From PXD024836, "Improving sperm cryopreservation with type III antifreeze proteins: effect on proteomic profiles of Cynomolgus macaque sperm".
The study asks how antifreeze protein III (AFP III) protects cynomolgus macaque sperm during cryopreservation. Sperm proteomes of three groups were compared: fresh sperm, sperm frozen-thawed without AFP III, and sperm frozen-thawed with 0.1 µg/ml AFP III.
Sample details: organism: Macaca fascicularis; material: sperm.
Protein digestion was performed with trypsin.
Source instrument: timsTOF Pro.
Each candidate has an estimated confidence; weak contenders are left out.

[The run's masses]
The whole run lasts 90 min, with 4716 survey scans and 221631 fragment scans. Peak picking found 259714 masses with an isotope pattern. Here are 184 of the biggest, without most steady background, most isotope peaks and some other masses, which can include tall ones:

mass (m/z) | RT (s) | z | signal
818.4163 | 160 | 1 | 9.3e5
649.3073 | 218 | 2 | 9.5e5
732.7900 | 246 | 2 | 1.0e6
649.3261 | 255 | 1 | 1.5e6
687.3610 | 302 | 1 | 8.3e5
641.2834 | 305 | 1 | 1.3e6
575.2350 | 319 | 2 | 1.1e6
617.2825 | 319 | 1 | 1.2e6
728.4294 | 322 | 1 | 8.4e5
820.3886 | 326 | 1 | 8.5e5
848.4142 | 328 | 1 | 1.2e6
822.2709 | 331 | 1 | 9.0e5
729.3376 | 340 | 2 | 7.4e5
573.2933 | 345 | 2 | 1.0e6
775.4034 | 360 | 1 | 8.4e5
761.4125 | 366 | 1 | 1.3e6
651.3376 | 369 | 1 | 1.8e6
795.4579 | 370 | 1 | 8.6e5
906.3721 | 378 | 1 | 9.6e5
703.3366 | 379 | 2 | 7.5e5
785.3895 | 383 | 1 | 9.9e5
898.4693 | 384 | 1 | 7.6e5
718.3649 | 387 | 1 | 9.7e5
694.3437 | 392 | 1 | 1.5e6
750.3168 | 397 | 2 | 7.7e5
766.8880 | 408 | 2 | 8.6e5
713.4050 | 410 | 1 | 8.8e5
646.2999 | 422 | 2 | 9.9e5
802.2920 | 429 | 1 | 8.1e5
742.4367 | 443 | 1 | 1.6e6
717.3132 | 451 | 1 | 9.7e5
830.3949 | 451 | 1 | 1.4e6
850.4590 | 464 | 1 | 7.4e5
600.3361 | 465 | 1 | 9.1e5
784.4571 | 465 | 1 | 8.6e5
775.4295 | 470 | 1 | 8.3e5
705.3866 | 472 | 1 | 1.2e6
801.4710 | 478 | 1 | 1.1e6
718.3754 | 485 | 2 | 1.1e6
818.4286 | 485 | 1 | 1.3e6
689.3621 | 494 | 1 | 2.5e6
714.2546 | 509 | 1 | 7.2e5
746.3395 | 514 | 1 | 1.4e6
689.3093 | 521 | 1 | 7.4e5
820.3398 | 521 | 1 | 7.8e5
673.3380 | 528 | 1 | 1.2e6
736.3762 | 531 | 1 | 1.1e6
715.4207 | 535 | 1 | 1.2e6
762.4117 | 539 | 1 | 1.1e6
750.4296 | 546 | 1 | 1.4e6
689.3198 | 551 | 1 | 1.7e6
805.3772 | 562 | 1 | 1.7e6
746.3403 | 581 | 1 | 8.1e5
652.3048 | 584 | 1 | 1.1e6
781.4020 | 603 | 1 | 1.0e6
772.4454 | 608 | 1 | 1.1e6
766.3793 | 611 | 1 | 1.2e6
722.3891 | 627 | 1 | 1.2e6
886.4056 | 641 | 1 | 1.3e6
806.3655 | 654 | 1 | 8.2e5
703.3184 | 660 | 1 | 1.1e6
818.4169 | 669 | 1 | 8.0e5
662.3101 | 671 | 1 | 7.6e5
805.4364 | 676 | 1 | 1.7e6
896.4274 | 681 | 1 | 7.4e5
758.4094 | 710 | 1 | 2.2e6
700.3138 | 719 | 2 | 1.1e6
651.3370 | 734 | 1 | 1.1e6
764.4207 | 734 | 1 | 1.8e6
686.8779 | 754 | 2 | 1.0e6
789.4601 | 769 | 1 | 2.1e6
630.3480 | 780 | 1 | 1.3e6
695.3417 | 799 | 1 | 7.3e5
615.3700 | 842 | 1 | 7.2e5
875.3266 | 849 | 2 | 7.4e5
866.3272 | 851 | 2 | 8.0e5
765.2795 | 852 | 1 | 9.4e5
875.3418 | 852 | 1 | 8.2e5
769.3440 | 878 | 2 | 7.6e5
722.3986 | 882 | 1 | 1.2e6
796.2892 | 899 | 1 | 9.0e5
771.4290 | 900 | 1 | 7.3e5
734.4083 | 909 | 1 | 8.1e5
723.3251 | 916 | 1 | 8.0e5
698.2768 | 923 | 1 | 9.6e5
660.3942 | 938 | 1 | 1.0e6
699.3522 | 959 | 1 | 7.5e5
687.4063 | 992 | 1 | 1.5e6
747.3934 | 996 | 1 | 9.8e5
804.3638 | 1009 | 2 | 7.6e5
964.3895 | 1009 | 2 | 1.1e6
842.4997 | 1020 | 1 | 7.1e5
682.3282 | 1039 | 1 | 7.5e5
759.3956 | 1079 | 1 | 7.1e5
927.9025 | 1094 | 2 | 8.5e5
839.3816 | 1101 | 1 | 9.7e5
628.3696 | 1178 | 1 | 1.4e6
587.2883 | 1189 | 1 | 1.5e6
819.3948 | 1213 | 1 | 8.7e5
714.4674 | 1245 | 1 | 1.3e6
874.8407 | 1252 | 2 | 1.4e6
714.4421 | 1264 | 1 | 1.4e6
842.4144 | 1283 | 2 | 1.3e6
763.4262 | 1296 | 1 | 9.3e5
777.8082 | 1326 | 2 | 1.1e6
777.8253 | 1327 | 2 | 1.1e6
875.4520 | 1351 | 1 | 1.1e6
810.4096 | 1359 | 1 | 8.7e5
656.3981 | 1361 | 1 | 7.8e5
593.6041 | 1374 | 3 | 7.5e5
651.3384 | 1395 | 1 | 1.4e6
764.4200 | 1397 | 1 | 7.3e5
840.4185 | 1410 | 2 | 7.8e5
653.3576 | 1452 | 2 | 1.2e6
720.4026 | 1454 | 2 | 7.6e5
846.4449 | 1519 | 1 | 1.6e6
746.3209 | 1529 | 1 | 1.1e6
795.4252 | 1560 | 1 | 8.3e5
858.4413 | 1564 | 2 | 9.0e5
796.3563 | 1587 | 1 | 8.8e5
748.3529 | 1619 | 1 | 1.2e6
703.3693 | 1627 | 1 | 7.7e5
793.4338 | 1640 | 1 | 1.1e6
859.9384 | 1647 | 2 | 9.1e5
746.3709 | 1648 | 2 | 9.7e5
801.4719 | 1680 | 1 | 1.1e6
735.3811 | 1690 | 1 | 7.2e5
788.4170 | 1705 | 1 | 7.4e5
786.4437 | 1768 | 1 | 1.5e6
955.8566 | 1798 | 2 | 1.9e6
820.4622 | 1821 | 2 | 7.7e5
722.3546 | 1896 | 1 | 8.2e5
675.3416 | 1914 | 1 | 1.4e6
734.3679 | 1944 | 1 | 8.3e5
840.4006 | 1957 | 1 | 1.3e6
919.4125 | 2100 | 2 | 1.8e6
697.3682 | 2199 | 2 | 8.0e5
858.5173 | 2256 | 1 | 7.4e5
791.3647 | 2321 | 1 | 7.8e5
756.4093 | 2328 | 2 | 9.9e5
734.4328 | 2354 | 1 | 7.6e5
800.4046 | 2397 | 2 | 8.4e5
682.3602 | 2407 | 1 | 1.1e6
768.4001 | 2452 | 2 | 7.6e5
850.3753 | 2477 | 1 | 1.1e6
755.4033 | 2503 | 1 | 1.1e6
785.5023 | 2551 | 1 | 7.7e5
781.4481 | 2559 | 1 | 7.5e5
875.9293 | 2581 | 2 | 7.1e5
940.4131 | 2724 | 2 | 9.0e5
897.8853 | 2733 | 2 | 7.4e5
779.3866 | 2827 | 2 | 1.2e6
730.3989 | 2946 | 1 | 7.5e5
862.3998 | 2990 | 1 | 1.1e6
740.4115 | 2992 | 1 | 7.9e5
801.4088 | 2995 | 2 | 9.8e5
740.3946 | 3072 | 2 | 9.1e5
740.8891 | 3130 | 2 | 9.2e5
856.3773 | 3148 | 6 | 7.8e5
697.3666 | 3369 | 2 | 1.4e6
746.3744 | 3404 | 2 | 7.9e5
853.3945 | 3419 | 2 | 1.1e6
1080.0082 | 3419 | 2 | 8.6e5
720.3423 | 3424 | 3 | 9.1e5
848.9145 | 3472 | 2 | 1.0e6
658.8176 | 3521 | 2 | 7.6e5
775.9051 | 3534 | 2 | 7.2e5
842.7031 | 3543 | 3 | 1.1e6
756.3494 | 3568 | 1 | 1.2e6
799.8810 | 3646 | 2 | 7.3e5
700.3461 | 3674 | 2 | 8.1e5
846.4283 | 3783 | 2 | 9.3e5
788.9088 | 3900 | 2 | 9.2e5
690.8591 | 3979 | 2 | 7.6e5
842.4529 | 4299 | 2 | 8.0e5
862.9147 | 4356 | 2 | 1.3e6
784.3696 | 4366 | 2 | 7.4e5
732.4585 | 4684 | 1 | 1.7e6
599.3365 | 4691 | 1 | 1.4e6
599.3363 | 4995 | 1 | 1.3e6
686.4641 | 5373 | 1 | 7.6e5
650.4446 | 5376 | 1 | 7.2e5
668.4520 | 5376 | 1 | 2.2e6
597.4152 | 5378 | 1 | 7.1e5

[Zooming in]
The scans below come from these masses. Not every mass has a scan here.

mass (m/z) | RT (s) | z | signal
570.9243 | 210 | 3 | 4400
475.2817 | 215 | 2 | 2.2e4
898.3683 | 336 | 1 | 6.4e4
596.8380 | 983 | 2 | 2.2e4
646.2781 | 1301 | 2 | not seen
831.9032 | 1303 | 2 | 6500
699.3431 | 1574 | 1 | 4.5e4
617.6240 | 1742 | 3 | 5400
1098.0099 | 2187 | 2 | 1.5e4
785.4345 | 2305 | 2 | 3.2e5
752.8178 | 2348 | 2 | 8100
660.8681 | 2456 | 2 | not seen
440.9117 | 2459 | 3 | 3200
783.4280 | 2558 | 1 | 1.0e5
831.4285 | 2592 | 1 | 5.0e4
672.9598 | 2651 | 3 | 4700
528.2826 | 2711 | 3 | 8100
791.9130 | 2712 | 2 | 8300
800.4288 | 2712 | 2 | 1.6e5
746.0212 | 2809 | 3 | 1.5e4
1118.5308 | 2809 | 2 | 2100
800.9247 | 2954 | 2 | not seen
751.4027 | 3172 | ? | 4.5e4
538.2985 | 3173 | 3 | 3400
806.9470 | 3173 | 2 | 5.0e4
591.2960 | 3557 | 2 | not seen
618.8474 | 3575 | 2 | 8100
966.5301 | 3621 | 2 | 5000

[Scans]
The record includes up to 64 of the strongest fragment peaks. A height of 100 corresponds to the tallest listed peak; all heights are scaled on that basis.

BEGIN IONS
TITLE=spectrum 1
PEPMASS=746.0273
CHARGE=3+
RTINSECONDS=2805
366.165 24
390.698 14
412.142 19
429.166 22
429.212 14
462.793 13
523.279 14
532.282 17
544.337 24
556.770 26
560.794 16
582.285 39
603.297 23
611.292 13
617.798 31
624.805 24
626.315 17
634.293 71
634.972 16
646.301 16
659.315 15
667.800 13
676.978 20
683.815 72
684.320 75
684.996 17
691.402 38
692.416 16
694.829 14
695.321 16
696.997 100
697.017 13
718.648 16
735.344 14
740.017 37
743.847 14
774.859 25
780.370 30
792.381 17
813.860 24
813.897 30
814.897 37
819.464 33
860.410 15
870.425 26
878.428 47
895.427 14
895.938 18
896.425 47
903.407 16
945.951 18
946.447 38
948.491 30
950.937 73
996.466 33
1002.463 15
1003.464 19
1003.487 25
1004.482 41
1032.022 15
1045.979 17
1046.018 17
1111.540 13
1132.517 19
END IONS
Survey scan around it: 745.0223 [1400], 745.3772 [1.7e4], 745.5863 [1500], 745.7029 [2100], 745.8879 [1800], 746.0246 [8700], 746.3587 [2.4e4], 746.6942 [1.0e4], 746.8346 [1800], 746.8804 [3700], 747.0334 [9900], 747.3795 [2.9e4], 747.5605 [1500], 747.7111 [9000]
Proposed sequence: FPTTYFIPHEGPGPGDYNVK (0.90)
Labelled peaks:
| m/z | ion |
|---|---|
| 366.17 | internal TTY |
| 429.21 | b4-H2O+ |
| 523.28 | y4+ |
| 683.82 | y13++ |
| 684.32 | y13++ iso1 |
| 695.32 | y6+ |
| 697.00 | y19+++ |
| 740.02 | precursor-H2O+++ |
| 792.38 | y7+ |
| 813.90 | y15++ |
| 870.43 | b7+ |
| 895.43 | y16++ |
| 945.95 | y17++ |
| 946.45 | y9+ |
| 996.47 | y18++ |
| 1003.49 | y10+ |
| 1132.52 | y11+ |

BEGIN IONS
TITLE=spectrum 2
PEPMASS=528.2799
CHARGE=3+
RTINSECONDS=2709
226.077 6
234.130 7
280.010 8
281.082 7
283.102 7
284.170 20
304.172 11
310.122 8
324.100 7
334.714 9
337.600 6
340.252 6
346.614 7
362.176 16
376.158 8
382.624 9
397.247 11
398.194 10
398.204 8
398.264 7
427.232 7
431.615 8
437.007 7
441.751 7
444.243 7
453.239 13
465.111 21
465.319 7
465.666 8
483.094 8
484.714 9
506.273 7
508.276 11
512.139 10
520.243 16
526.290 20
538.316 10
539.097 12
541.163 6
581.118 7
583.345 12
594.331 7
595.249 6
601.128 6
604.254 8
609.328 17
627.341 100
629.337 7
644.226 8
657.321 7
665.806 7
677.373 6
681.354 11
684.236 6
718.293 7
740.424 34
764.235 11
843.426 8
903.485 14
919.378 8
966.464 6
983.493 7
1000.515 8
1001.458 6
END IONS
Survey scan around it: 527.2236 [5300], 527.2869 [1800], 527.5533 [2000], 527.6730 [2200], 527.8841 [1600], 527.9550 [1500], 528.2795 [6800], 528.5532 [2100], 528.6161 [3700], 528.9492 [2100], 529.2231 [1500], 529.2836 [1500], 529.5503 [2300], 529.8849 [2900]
Proposed sequence: LILNEN[-17.0265]YLTELHK (0.70) / LILN[-17.0265]ENYLTELHK (0.20)
Positional isomers that this scan does not fully resolve.
Labelled peaks (best match):
| m/z | ion |
|---|---|
| 284.17 | y2+ |
| 340.25 | b3+ |
| 397.25 | y3+ |
| 508.28 | y4-H2O+ |
| 526.29 | y4+ |
| 583.35 | b5+ |
| 609.33 | y5-H2O+ |
| 627.34 | y5+ |
| 740.42 | y6+ |
| 843.43 | b7+ |
| 903.49 | y7+ |
| 983.49 | y8-NH3+ |
| 1000.52 | y8+ |

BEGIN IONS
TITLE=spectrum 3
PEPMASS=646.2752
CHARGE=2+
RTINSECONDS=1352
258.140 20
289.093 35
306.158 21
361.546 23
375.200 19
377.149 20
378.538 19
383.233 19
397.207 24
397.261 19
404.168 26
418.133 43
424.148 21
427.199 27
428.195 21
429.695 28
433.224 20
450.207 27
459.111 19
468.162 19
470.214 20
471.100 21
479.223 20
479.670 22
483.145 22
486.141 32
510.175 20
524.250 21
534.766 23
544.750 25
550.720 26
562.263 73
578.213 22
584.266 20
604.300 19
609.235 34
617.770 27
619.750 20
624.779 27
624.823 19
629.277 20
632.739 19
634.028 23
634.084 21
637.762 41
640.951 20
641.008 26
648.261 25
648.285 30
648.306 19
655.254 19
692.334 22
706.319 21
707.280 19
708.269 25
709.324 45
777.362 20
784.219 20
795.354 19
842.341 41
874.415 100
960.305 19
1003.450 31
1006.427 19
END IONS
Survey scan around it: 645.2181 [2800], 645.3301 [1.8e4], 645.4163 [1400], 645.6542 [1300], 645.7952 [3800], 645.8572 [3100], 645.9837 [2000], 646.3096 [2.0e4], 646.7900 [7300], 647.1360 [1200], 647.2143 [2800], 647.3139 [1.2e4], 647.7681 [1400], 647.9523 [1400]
Proposed sequence: C[+57.0215]QEPAQQHFF (0.99)
Labelled peaks:
| m/z | ion |
|---|---|
| 289.09 | b2+ |
| 418.13 | b3+ |
| 450.21 | y3+ |
| 562.26 | internal PAQQH |
| 637.76 | precursor-NH3++ |
| 706.32 | y5+ |
| 777.36 | y6+ |
| 842.34 | b7+ |
| 874.42 | y7+ |
| 1003.45 | y8+ |

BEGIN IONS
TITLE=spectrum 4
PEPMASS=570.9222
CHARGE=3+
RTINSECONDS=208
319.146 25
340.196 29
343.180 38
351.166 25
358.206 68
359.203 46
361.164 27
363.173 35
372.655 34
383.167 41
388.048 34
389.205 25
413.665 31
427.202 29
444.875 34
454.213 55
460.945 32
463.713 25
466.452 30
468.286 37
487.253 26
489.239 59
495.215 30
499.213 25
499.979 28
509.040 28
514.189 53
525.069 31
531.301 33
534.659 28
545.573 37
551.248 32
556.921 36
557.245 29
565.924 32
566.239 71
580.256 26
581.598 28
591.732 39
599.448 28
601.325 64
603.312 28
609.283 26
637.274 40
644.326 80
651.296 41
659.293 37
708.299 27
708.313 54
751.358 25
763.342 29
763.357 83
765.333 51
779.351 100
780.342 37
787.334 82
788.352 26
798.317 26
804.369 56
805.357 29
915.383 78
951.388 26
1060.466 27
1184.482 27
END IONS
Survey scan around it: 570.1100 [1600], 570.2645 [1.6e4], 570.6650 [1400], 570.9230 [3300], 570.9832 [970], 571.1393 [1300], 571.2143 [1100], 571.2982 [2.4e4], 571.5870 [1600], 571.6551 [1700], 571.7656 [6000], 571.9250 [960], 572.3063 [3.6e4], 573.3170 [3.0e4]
Proposed sequence: AAAHHYGAQC[+57.0215]DK[+43.0058]PNK (0.90)
Labelled peaks:
| m/z | ion |
|---|---|
| 340.20 | y3-H2O+ |
| 358.21 | y3+ |
| 454.21 | b9++ |
| 591.73 | b11++ |
| 644.33 | y5+ |
| 651.30 | b6+ |
| 708.31 | b7+ |
| 751.36 | a8+ |
| 779.35 | b8+ |
| 787.33 | y6-NH3+ |
| 804.37 | y6+ |
| 915.38 | y7-NH3+ |
| 1060.47 | y9+ |

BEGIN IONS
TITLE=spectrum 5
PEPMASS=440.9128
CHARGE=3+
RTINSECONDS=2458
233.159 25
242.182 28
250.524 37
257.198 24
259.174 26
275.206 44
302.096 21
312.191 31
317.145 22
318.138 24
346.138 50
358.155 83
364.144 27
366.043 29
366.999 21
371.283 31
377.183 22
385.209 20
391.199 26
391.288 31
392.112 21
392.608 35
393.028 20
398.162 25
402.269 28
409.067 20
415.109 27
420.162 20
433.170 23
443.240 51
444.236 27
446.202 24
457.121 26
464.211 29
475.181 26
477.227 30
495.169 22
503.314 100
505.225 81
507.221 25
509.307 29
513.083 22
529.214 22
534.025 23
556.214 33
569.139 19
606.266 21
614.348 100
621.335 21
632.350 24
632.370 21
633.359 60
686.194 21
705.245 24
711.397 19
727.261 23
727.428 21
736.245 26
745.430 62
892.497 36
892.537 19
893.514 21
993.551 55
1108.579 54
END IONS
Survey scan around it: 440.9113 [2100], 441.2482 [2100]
Proposed sequence: LVDTFLEDIKK (0.99)
Labelled peaks:
| m/z | ion |
|---|---|
| 275.21 | y2+ |
| 358.16 | internal LED |
| 477.23 | internal DTFL |
| 503.31 | y4+ |
| 505.23 | internal FLED |
| 614.35 | y5-H2O+ |
| 632.35 | y5+ |
| 727.43 | y6-H2O+ |
| 745.43 | y6+ |
| 892.50 | y7+ |
| 993.55 | y8+ |
| 1108.58 | y9+ |

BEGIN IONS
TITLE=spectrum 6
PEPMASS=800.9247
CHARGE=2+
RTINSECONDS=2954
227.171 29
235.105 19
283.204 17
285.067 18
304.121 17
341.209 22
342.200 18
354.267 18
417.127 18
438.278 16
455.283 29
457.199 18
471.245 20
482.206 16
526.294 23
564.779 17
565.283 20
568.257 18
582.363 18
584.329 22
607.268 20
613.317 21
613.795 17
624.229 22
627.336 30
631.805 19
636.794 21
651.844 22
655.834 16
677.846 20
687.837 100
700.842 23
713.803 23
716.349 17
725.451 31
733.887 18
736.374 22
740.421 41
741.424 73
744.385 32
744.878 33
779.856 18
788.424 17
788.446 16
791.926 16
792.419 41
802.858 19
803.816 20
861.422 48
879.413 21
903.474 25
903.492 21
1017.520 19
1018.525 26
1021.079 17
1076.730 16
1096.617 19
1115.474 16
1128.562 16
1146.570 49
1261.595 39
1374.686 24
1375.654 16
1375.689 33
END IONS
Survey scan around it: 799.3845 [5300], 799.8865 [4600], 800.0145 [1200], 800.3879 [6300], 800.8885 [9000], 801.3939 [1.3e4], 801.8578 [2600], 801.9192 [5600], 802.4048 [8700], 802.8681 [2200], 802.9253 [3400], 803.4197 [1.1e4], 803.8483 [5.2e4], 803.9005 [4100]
Proposed sequence: LILN[+0.9840]ENYLTELHK (0.99)
Labelled peaks:
| m/z | ion |
|---|---|
| 227.17 | b2+ |
| 342.20 | internal ILN[+0.9840] |
| 455.28 | b4+ |
| 526.29 | y4+ |
| 564.78 | y9-H2O++ |
| 565.28 | y9-NH3++ |
| 584.33 | b5+ |
| 627.34 | y5+ |
| 687.84 | y11++ |
| 740.42 | y6+ |
| 744.39 | y12++ |
| 791.93 | precursor-H2O++ |
| 792.42 | precursor-NH3++ |
| 861.42 | b7+ |
| 903.49 | y7+ |
| 1017.52 | y8+ |
| 1128.56 | y9-H2O+ |
| 1146.57 | y9+ |
| 1261.60 | y10+ |
| 1374.69 | y11+ |
| 1375.69 | y11+ iso1 |

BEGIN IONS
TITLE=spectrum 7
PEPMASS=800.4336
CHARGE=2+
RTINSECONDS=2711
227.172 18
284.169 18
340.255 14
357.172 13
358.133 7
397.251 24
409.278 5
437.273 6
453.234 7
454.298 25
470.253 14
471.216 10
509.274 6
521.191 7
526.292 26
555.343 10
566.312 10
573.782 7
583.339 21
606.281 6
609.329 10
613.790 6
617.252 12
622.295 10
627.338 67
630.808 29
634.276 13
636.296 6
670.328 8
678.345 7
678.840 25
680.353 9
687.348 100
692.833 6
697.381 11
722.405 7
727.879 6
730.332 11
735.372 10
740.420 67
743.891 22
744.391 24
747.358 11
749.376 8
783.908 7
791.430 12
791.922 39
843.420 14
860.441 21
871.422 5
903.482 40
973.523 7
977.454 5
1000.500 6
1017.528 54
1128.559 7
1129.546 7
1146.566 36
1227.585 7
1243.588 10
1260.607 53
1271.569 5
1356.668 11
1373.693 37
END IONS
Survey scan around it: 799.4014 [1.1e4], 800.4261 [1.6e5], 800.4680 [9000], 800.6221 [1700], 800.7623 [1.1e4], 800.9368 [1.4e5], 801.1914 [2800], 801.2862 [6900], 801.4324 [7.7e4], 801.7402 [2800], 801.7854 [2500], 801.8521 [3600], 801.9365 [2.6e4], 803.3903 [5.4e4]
Relative to scan 6, the neutral mass is about 0.98 Da lighter. Recurring here: scan 6's b2+, y4+, y5+, y6+, y7+, y8+ and y9+. Shifted by that mass: scan 6's b4+ to 454.30, b5+ to 583.34, b7+ to 860.44, y10+ to 1260.61, y11+ to 1373.69.
Proposed sequence: LILNENYLTELHK (0.99)
Labelled peaks:
| m/z | ion |
|---|---|
| 227.17 | b2+ |
| 284.17 | y2+ |
| 340.26 | b3+ |
| 357.17 | internal LNE |
| 358.13 | internal NEN |
| 397.25 | y3+ |
| 437.27 | b4-NH3+ |
| 454.30 | b4+ |
| 470.25 | internal ILNE |
| 471.22 | internal LNEN |
| 521.19 | internal NENY |
| 526.29 | y4+ |
| 555.34 | a5+ |
| 566.31 | b5-NH3+ |
| 573.78 | y9++ |
| 583.34 | b5+ |
| 609.33 | y5-H2O+ |
| 622.30 | y10-NH3++ |
| 627.34 | y5+ |
| 630.81 | y10++ |
| 678.35 | y11-H2O++ |
| 678.84 | y11-NH3++ |
| 680.35 | b6-NH3+ |
| 687.35 | y11++ |
| 697.38 | b6+ |
| 722.41 | y6-H2O+ |
| 735.37 | y12-NH3++ |
| 740.42 | y6+ |
| 743.89 | y12++ |
| 744.39 | y12++ iso1 |
| 791.43 | precursor-H2O++ |
| 791.92 | precursor-NH3++ |
| 843.42 | b7-NH3+ |
| 860.44 | b7+ |
| 903.48 | y7+ |
| 973.52 | b8+ |
| 1000.50 | y8-NH3+ |
| 1017.53 | y8+ |
| 1128.56 | y9-H2O+ |
| 1129.55 | y9-NH3+ |
| 1146.57 | y9+ |
| 1243.59 | y10-NH3+ |
| 1260.61 | y10+ |
| 1356.67 | y11-NH3+ |
| 1373.69 | y11+ |

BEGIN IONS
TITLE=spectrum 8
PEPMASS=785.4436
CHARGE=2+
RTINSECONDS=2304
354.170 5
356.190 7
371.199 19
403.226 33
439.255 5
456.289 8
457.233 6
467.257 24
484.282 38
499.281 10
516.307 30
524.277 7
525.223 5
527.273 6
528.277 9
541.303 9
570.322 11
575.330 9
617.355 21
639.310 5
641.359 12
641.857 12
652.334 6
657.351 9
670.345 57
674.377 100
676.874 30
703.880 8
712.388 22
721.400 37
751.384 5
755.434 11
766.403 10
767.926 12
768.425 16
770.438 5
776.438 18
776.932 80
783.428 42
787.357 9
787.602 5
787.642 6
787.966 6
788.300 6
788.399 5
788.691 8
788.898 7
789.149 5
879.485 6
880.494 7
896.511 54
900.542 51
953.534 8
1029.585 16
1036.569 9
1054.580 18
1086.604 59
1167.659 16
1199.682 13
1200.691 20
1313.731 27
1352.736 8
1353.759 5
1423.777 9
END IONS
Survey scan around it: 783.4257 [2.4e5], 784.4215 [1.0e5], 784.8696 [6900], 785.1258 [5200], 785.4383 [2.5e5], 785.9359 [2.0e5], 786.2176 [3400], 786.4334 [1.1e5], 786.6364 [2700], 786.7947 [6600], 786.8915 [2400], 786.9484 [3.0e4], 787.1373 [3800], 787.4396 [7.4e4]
Proposed sequence: KQNLGELIGTLNAAK (0.99)
Labelled peaks:
| m/z | ion |
|---|---|
| 354.17 | b3-NH3+ |
| 356.19 | internal QNL |
| 371.20 | b3+ |
| 403.23 | y4+ |
| 456.29 | a4+ |
| 467.26 | b4-NH3+ |
| 484.28 | b4+ |
| 499.28 | y5-NH3+ |
| 516.31 | y5+ |
| 524.28 | b5-NH3+ |
| 541.30 | b5+ |
| 575.33 | b11-H2O++ |
| 617.36 | y6+ |
| 641.36 | b12++ |
| 641.86 | b12++ iso1 |
| 652.33 | b6-H2O+ |
| 657.35 | y7-NH3+ |
| 670.35 | b6+ |
| 674.38 | y7+ |
| 676.87 | b13++ |
| 703.88 | b14-NH3++ |
| 712.39 | b14++ |
| 721.40 | y14++ |
| 755.43 | a7+ |
| 766.40 | b7-NH3+ |
| 770.44 | y8-NH3+ |
| 776.44 | precursor-H2O++ |
| 776.93 | precursor-NH3++ |
| 783.43 | b7+ |
| 879.49 | b8-NH3+ |
| 896.51 | b8+ |
| 900.54 | y9+ |
| 953.53 | b9+ |
| 1029.59 | y10+ |
| 1036.57 | b10-H2O+ |
| 1054.58 | b10+ |
| 1086.60 | y11+ |
| 1167.66 | b11+ |
| 1199.68 | y12+ |
| 1313.73 | y13+ |
| 1352.74 | b13+ |
| 1423.78 | b14+ |

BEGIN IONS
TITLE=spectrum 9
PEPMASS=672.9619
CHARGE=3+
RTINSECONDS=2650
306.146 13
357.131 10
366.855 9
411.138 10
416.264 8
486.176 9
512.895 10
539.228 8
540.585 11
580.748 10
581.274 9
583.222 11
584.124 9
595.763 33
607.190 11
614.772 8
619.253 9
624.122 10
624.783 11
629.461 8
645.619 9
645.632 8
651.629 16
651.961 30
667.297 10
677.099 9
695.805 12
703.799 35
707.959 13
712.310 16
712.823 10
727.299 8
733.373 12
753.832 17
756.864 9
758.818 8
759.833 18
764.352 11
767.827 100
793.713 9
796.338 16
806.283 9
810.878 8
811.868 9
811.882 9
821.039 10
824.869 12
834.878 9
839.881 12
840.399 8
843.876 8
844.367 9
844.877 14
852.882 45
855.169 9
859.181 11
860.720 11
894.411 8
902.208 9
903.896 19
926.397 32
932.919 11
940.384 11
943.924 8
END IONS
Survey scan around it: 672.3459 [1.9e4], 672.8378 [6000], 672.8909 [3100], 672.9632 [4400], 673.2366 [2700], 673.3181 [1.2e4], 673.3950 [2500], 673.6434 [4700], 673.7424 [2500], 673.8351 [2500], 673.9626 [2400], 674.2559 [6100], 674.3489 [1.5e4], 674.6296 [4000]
Proposed sequence: EGSTHNWQHITDQIGM[+15.9949]F (0.80) / other (0.20)
Labelled peaks:
| m/z | ion |
|---|---|
| 539.23 | internal THNW |
| 595.76 | b10++ |
| 651.63 | precursor-CH4SO+++ |
| 651.96 | precursor-CH4SO+++ iso1 |
| 703.80 | b12++ |
| 758.82 | b13-H2O++ |
| 767.83 | b13++ |
| 843.88 | b15-H2O++ |
| 844.37 | b15-NH3++ |
| 852.88 | b15++ |
| 926.40 | b16++ |
| 940.38 | b8+ |

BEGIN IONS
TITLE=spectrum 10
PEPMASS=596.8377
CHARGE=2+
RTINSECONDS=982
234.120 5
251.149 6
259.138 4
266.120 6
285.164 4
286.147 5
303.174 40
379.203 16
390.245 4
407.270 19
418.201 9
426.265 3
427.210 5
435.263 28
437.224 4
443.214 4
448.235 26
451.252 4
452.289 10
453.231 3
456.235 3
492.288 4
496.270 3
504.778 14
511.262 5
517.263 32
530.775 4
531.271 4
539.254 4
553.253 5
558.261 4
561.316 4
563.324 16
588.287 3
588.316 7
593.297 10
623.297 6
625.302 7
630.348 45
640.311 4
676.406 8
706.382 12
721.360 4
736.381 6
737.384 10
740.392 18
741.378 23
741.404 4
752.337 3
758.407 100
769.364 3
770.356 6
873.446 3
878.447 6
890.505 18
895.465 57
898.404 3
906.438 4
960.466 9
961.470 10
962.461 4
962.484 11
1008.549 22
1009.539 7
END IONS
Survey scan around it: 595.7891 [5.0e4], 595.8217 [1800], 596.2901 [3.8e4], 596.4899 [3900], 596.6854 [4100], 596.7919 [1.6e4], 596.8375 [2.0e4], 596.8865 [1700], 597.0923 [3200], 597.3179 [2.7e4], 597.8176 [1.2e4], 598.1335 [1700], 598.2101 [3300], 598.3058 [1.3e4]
Proposed sequence: AILHQLVDQR (0.99)
Labelled peaks:
| m/z | ion |
|---|---|
| 251.15 | internal LH |
| 266.12 | internal HQ |
| 285.16 | y2-H2O+ |
| 286.15 | y2-NH3+ |
| 303.17 | y2+ |
| 379.20 | internal LHQ |
| 407.27 | a4+ |
| 418.20 | y3+ |
| 435.26 | b4+ |
| 448.24 | y7++ |
| 492.29 | internal ILHQ |
| 496.27 | y8-NH3++ |
| 504.78 | y8++ |
| 517.26 | y4+ |
| 561.32 | y9++ |
| 563.32 | b5+ |
| 588.32 | precursor-NH3++ |
| 630.35 | y5+ |
| 676.41 | b6+ |
| 740.39 | y6-H2O+ |
| 741.38 | y6-NH3+ |
| 758.41 | y6+ |
| 878.45 | y7-NH3+ |
| 890.51 | b8+ |
| 895.47 | y7+ |
| 1008.55 | y8+ |

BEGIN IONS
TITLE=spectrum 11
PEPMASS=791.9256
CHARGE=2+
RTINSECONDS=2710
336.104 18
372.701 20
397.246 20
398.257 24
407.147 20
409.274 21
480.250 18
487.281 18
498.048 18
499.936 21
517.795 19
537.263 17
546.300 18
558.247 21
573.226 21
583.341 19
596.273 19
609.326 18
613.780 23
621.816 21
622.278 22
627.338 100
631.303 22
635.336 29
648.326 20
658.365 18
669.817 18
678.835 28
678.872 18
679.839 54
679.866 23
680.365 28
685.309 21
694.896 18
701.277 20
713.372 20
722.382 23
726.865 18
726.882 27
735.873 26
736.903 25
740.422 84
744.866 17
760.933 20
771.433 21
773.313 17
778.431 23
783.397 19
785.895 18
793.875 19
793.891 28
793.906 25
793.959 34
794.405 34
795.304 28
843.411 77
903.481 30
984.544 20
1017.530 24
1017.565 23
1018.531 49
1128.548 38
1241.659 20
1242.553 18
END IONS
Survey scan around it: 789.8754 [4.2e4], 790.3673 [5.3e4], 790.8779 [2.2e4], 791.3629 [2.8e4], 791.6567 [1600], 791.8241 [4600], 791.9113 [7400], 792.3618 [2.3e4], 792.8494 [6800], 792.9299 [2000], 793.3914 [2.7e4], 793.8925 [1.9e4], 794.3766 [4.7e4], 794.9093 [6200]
Proposed sequence: LILN[-17.0265]ENYLTELHK (0.35) / other (0.65)
Labelled peaks:
| m/z | ion |
|---|---|
| 397.25 | y3+ |
| 609.33 | y5-H2O+ |
| 613.78 | y10-NH3++ |
| 627.34 | y5+ |
| 678.84 | y11++ |
| 680.37 | b6+ |
| 726.87 | y12-NH3++ |
| 740.42 | y6+ |
| 783.40 | precursor-NH3++ |
| 843.41 | b7+ |
| 903.48 | y7+ |
| 1017.53 | y8+ |
| 1128.55 | y9-H2O+ |

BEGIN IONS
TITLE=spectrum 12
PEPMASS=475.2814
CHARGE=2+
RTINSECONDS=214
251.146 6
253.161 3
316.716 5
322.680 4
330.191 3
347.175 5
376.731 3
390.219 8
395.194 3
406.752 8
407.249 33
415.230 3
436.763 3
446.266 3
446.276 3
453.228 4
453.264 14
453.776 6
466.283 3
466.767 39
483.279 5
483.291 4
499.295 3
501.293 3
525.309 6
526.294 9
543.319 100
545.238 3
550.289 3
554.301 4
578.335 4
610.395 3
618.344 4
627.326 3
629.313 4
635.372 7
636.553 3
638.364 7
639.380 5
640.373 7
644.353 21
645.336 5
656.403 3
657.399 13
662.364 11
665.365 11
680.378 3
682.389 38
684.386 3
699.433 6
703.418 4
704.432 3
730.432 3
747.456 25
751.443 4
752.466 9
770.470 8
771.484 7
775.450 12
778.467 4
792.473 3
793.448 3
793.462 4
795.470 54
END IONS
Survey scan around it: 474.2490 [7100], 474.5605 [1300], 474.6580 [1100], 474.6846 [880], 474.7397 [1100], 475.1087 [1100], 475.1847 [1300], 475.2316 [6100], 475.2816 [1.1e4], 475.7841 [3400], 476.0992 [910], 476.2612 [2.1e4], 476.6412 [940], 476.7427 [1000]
Proposed sequence: HLRPGTLR (0.99)
Labelled peaks:
| m/z | ion |
|---|---|
| 251.15 | b2+ |
| 322.68 | b6-H2O++ |
| 390.22 | b3-NH3+ |
| 406.75 | y7++ |
| 407.25 | b3+ |
| 446.28 | y4+ |
| 466.28 | precursor-H2O++ |
| 466.77 | precursor-NH3++ |
| 525.31 | y5-H2O+ |
| 526.29 | y5-NH3+ |
| 543.32 | y5+ |
| 644.35 | b6-H2O+ |
| 645.34 | b6-NH3+ |
| 662.36 | b6+ |
| 682.39 | y6-NH3+ |
| 699.43 | y6+ |
| 747.46 | a7+ |
| 775.45 | b7+ |
| 795.47 | y7-NH3+ |

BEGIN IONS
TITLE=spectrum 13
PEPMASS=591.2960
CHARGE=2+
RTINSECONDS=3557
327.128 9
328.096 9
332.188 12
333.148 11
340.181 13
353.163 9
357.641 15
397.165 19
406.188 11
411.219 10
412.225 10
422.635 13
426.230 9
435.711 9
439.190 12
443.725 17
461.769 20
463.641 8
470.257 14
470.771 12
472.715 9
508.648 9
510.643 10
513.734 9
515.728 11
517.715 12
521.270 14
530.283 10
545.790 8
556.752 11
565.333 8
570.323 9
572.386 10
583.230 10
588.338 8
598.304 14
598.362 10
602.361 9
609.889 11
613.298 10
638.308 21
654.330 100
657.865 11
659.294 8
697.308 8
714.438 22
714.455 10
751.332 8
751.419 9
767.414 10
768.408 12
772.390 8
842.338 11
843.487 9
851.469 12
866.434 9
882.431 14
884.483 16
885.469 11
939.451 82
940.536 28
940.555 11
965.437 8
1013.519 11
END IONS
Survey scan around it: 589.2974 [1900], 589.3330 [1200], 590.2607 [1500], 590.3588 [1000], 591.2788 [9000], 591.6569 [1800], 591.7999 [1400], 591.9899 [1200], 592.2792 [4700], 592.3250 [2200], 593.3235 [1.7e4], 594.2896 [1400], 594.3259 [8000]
Proposed sequence: ELGDLGQFFR (0.55) / other (0.45)
Labelled peaks:
| m/z | ion |
|---|---|
| 397.17 | b4-H2O+ |
| 654.33 | y5+ |
| 767.41 | y6+ |
| 882.43 | y7+ |
| 939.45 | y8+ |

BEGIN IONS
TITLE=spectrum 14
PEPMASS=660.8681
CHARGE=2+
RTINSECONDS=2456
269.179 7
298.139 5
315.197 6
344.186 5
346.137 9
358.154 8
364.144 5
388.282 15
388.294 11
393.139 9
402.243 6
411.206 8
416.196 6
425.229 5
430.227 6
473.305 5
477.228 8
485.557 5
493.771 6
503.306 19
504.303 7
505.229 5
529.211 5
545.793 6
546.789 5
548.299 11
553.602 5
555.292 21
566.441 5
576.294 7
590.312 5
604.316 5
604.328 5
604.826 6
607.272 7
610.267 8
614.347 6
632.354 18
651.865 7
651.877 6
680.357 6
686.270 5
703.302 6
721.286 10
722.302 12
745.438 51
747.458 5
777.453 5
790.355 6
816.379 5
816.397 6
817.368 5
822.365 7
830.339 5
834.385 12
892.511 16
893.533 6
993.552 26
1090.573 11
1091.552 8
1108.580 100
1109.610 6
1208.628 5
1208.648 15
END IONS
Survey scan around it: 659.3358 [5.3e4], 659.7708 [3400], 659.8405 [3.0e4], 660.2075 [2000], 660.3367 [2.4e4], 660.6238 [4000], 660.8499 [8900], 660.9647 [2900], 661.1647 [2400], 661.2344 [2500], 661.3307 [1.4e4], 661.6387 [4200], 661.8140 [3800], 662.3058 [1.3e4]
The same neutral mass as scan 5, in a different charge state and at about the same time. Recurring here: that scan's y4+, y5+, y6+, y7+, y8+ and y9+.
Proposed sequence: LVDTFLEDIKK (0.99)
Labelled peaks:
| m/z | ion |
|---|---|
| 388.29 | y3+ |
| 477.23 | internal DTFL |
| 503.31 | y4+ |
| 545.79 | y9-H2O++ |
| 548.30 | a5+ |
| 576.29 | b5+ |
| 604.33 | y10++ |
| 604.83 | y10++ iso1 |
| 614.35 | y5-H2O+ |
| 632.35 | y5+ |
| 651.87 | precursor-H2O++ |
| 745.44 | y6+ |
| 892.51 | y7+ |
| 993.55 | y8+ |
| 1090.57 | y9-H2O+ |
| 1091.55 | y9-NH3+ |
| 1108.58 | y9+ |

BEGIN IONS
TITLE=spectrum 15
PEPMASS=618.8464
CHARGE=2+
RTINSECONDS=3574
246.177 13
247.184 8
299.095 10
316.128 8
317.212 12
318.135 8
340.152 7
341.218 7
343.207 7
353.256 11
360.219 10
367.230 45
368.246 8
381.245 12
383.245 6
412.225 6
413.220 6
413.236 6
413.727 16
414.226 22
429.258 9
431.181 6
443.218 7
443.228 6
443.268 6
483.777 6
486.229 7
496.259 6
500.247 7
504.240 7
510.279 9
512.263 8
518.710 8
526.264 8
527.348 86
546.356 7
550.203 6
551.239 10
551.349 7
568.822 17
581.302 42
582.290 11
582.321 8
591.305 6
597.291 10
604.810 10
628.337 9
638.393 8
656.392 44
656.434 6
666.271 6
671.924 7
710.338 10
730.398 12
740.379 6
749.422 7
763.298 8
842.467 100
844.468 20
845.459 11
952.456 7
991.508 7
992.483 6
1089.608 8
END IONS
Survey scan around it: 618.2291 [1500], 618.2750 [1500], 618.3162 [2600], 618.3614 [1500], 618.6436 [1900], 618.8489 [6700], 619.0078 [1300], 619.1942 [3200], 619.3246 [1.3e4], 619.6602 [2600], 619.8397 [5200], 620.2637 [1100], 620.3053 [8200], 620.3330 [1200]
Proposed sequence: [-18.0106]-ELGIWEPLAVK (0.40) / other (0.60)
Labelled peaks:
| m/z | ion |
|---|---|
| 246.18 | y2+ |
| 317.21 | y3+ |
| 381.25 | internal PLAV |
| 413.22 | y7-NH3++ |
| 486.23 | internal GIWE |
| 527.35 | y5+ |
| 581.30 | b5+ |
| 656.39 | y6+ |
| 710.34 | b6+ |
| 842.47 | y7+ |
| 991.51 | b9+ |

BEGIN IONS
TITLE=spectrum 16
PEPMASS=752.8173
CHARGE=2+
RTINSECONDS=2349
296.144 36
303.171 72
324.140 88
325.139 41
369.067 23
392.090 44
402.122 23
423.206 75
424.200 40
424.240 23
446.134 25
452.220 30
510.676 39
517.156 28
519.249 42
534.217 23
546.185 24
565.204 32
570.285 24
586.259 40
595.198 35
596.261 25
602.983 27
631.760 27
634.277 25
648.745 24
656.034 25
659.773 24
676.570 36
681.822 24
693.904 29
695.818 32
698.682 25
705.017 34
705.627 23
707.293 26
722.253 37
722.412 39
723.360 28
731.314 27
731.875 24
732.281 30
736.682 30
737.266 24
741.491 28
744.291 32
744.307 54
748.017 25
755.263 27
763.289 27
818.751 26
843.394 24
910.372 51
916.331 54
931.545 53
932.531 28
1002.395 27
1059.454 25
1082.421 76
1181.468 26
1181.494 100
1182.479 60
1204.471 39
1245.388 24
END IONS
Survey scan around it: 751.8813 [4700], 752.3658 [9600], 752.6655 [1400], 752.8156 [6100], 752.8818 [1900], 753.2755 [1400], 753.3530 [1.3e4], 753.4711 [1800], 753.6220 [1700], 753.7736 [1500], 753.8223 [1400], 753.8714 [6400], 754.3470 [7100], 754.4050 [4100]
Proposed sequence: WHVGDFEDTDQR (0.99)
Labelled peaks:
| m/z | ion |
|---|---|
| 296.14 | a2+ |
| 303.17 | y2+ |
| 324.14 | b2+ |
| 423.21 | b3+ |
| 519.25 | y4+ |
| 634.28 | y5+ |
| 659.77 | y11++ |
| 744.31 | precursor-NH3++ |
| 910.37 | y7+ |
| 1082.42 | y9+ |
| 1181.49 | y10+ |

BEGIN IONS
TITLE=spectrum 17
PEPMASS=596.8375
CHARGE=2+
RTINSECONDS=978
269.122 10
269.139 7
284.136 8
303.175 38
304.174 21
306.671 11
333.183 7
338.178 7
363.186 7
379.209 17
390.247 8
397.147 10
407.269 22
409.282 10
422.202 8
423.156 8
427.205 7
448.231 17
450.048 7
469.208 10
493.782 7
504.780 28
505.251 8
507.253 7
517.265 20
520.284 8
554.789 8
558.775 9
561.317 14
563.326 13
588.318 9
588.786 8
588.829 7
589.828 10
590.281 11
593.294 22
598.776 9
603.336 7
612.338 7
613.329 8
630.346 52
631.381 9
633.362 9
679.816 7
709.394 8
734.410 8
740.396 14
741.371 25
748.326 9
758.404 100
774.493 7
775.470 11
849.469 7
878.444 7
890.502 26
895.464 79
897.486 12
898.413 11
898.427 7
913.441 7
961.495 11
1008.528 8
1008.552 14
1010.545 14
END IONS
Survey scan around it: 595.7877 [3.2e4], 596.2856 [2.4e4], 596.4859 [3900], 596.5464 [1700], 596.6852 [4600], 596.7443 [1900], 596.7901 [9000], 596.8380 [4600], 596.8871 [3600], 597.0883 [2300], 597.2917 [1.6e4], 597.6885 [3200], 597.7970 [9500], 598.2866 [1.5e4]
Same precursor as scan 10 and at about the same time. Recurring here: that scan's y4+, y5+, y6+, y7+, y7++, y8+, y8++ and y9++.
Proposed sequence: AILHQLVDQR (0.99)
Labelled peaks:
| m/z | ion |
|---|---|
| 303.18 | y2+ |
| 306.67 | y5-H2O++ |
| 448.23 | y7++ |
| 504.78 | y8++ |
| 517.27 | y4+ |
| 561.32 | y9++ |
| 563.33 | b5+ |
| 588.32 | precursor-NH3++ |
| 612.34 | y5-H2O+ |
| 613.33 | y5-NH3+ |
| 630.35 | y5+ |
| 740.40 | y6-H2O+ |
| 741.37 | y6-NH3+ |
| 758.40 | y6+ |
| 775.47 | b7+ |
| 878.44 | y7-NH3+ |
| 890.50 | b8+ |
| 895.46 | y7+ |
| 1008.55 | y8+ |

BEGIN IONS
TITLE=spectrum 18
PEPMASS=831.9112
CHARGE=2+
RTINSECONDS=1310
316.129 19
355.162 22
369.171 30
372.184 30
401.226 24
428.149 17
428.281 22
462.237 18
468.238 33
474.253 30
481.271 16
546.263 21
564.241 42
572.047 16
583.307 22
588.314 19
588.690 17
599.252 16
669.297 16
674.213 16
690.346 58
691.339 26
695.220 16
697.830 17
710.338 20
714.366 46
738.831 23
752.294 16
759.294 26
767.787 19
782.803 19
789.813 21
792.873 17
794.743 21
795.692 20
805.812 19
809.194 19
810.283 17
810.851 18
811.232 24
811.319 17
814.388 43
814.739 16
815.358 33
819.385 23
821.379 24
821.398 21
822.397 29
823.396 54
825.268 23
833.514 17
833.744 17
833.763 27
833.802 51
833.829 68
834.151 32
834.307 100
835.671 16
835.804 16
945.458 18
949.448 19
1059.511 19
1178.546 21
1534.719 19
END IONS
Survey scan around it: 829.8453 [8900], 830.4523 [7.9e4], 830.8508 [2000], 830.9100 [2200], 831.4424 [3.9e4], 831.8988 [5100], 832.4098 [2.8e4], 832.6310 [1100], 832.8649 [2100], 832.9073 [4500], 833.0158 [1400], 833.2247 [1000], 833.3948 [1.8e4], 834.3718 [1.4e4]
Proposed sequence: KDQLTQQMQQGTTR (0.70) / other (0.30)
Labelled peaks:
| m/z | ion |
|---|---|
| 355.16 | b3-NH3+ |
| 372.18 | b3+ |
| 468.24 | b4-NH3+ |
| 690.35 | y6+ |
| 710.34 | y12++ |
| 714.37 | b6+ |
| 821.40 | y7+ |
| 823.40 | precursor-NH3++ |
| 949.45 | y8+ |
| 1059.51 | y9-H2O+ |
| 1178.55 | y10+ |
| 1534.72 | y13+ |

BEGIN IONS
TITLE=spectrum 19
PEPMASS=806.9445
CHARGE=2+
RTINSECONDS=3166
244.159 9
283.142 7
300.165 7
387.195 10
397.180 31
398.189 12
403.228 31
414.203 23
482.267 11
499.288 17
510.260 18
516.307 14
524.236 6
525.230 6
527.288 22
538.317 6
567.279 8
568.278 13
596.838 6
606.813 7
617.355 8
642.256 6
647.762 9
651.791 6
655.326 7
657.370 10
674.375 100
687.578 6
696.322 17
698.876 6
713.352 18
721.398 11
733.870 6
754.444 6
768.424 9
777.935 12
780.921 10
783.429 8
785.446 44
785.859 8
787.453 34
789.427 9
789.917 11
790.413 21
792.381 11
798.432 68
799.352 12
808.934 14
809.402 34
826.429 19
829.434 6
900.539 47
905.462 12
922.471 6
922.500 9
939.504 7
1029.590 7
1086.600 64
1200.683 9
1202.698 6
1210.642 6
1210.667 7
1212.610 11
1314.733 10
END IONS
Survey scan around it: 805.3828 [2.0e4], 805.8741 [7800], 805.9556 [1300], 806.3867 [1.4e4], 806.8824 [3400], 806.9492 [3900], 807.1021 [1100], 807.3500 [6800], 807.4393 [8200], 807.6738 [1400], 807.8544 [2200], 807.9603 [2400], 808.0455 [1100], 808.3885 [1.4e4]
Against scan 8, this peptide measures about 43.00 Da heavier. The peaks in common include that scan's y4+, y5+, y6+, y7+, y9+, y10+, y11+ and y14++. Shifted by that mass: scan 8's b3+ to 414.20, b4+ to 527.29, b6+ to 713.35, b7+ to 826.43, b8+ to 939.50.
Proposed sequence: K[+43.0058]QNLGELIGTLNAAK (0.85) / other (0.15)
Labelled peaks:
| m/z | ion |
|---|---|
| 283.14 | b2-NH3+ |
| 300.17 | b2+ |
| 397.18 | b3-NH3+ |
| 403.23 | y4+ |
| 414.20 | b3+ |
| 499.29 | y5-NH3+ |
| 510.26 | b4-NH3+ |
| 516.31 | y5+ |
| 527.29 | b4+ |
| 567.28 | b5-NH3+ |
| 596.84 | b11-H2O++ |
| 617.36 | y6+ |
| 657.37 | y13++ |
| 674.38 | y7+ |
| 696.32 | b6-NH3+ |
| 713.35 | b6+ |
| 721.40 | y14++ |
| 787.45 | y8+ |
| 798.43 | precursor-NH3++ |
| 809.40 | b7-NH3+ |
| 826.43 | b7+ |
| 900.54 | y9+ |
| 922.50 | b8-NH3+ |
| 939.50 | b8+ |
| 1029.59 | y10+ |
| 1086.60 | y11+ |
| 1210.67 | b11+ |

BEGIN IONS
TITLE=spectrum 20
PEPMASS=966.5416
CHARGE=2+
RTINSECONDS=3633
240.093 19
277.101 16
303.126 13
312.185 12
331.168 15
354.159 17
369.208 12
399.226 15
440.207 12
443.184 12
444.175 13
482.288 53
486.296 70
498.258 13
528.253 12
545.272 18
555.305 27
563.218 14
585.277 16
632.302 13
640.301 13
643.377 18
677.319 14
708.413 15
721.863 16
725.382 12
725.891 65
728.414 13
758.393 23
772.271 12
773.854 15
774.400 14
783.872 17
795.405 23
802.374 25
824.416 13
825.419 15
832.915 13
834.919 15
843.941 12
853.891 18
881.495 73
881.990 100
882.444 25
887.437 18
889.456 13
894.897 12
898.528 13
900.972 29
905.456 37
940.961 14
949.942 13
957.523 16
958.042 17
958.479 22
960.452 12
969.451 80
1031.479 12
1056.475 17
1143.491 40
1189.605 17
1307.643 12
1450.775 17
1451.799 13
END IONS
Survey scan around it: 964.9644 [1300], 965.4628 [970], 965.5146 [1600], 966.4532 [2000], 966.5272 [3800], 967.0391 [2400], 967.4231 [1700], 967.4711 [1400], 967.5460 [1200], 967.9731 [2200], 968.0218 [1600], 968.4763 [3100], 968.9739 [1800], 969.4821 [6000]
Proposed sequence: GIPLTPQQAQELGIPLTR (0.60) / other (0.40)
Labelled peaks:
| m/z | ion |
|---|---|
| 312.19 | internal PLT |
| 482.29 | b5+ |
| 486.30 | y4+ |
| 725.89 | y13++ |
| 881.50 | y16++ |
| 881.99 | y16++ iso1 |
| 889.46 | b9-NH3+ |
| 898.53 | y8+ |
| 957.52 | precursor-H2O++ |
| 1450.78 | y13+ |

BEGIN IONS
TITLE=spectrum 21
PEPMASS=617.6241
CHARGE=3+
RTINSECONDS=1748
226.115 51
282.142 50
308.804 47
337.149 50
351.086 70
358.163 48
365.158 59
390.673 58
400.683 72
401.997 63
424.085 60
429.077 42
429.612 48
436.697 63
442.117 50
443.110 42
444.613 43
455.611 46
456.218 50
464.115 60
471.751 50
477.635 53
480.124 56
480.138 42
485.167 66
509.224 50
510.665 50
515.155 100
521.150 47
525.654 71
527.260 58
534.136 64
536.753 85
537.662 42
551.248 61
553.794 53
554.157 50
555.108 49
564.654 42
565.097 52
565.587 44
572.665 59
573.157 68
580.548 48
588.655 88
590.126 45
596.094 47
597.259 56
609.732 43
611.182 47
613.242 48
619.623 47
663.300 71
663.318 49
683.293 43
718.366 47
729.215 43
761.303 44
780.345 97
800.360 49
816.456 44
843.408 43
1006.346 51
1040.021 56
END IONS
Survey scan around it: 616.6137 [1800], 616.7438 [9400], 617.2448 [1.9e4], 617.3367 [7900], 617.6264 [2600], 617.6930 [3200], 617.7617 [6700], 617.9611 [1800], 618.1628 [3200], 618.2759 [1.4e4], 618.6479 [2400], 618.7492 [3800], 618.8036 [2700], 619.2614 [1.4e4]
Proposed sequence: none found

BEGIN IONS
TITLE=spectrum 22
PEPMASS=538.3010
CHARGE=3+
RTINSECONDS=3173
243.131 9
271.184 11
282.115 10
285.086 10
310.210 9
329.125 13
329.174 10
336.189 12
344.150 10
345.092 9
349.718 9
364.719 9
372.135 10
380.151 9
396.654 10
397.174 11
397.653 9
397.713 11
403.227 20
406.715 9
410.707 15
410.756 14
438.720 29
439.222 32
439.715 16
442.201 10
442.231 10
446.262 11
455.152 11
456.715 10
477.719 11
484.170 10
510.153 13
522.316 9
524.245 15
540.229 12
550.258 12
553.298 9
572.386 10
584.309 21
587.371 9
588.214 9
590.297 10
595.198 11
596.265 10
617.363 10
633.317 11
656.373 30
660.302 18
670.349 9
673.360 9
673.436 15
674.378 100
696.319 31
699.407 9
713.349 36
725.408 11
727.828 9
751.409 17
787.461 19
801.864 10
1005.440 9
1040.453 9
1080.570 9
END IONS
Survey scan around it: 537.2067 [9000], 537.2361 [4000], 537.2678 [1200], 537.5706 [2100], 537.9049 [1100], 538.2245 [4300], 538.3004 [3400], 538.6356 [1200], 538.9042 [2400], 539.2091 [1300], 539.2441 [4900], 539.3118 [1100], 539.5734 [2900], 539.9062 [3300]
Proposed sequence: K[+43.0058]QNLGELIGTLNAAK (0.40) / other (0.60)
Labelled peaks:
| m/z | ion |
|---|---|
| 403.23 | y4+ |
| 584.31 | b5+ |
| 617.36 | y6+ |
| 656.37 | y7-H2O+ |
| 674.38 | y7+ |
| 696.32 | b6-NH3+ |
| 713.35 | b6+ |
| 787.46 | y8+ |
| 1080.57 | b10-NH3+ |

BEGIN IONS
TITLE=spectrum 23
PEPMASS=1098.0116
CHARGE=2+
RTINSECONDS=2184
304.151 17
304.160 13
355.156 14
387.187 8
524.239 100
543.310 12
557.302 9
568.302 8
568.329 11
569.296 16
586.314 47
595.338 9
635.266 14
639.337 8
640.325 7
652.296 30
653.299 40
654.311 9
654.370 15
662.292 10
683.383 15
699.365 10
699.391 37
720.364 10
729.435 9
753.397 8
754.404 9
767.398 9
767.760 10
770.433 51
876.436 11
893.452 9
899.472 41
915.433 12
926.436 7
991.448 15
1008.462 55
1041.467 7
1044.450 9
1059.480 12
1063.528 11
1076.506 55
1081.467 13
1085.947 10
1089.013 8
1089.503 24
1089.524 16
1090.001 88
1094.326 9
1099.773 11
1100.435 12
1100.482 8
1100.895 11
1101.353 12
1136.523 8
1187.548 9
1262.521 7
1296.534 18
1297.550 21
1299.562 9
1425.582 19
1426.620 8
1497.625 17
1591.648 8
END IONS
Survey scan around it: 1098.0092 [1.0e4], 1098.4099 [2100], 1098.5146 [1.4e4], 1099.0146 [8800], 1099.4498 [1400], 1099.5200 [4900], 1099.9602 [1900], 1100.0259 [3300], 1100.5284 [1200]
Proposed sequence: ITEAK[+43.0058]LAEC[+57.0215]QDQLQGYER (0.90)
Labelled peaks:
| m/z | ion |
|---|---|
| 304.16 | y2+ |
| 524.24 | y4+ |
| 568.30 | b5-H2O+ |
| 569.30 | b5-NH3+ |
| 586.31 | b5+ |
| 635.27 | y5-NH3+ |
| 652.30 | y5+ |
| 699.39 | b6+ |
| 753.40 | b7-NH3+ |
| 770.43 | b7+ |
| 893.45 | y7+ |
| 899.47 | b8+ |
| 926.44 | y15++ |
| 991.45 | y8-NH3+ |
| 1008.46 | y8+ |
| 1041.47 | y17++ |
| 1089.01 | precursor-H2O++ |
| 1089.50 | precursor-NH3++ |
| 1089.52 | precursor-H2O++ iso1 |
| 1136.52 | y9+ |
| 1187.55 | b10+ |
| 1296.53 | y10+ |
| 1425.58 | y11+ |

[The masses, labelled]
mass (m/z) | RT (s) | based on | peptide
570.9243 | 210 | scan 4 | AAAHHYGAQC[+57.0215]DK[+43.0058]PNK
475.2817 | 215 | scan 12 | HLRPGTLR
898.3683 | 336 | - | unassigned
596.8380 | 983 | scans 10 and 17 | AILHQLVDQR
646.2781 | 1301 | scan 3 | C[+57.0215]QEPAQQHFF
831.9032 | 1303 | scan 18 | KDQLTQQMQQGTTR (uncertain)
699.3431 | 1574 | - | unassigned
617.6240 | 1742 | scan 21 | unassigned
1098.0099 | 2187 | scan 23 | ITEAK[+43.0058]LAEC[+57.0215]QDQLQGYER
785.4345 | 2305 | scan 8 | KQNLGELIGTLNAAK
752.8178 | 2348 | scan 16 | WHVGDFEDTDQR
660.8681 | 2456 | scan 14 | LVDTFLEDIKK
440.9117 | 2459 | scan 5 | LVDTFLEDIKK
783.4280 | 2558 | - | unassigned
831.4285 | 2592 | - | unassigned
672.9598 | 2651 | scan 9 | EGSTHNWQHITDQIGM[+15.9949]F (uncertain)
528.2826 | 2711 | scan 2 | LILNEN[-17.0265]YLTELHK (site uncertain)
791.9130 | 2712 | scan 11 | LILN[-17.0265]ENYLTELHK (only a guess)
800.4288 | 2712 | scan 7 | LILNENYLTELHK
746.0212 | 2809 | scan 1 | FPTTYFIPHEGPGPGDYNVK
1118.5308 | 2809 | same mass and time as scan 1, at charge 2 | FPTTYFIPHEGPGPGDYNVK
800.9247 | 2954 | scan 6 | LILN[+0.9840]ENYLTELHK
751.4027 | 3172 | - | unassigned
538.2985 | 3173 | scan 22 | K[+43.0058]QNLGELIGTLNAAK (only a guess)
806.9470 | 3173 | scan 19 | K[+43.0058]QNLGELIGTLNAAK
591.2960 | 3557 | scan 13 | ELGDLGQFFR (uncertain)
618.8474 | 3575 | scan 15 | [-18.0106]-ELGIWEPLAVK (only a guess)
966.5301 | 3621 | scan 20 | GIPLTPQQAQELGIPLTR (uncertain)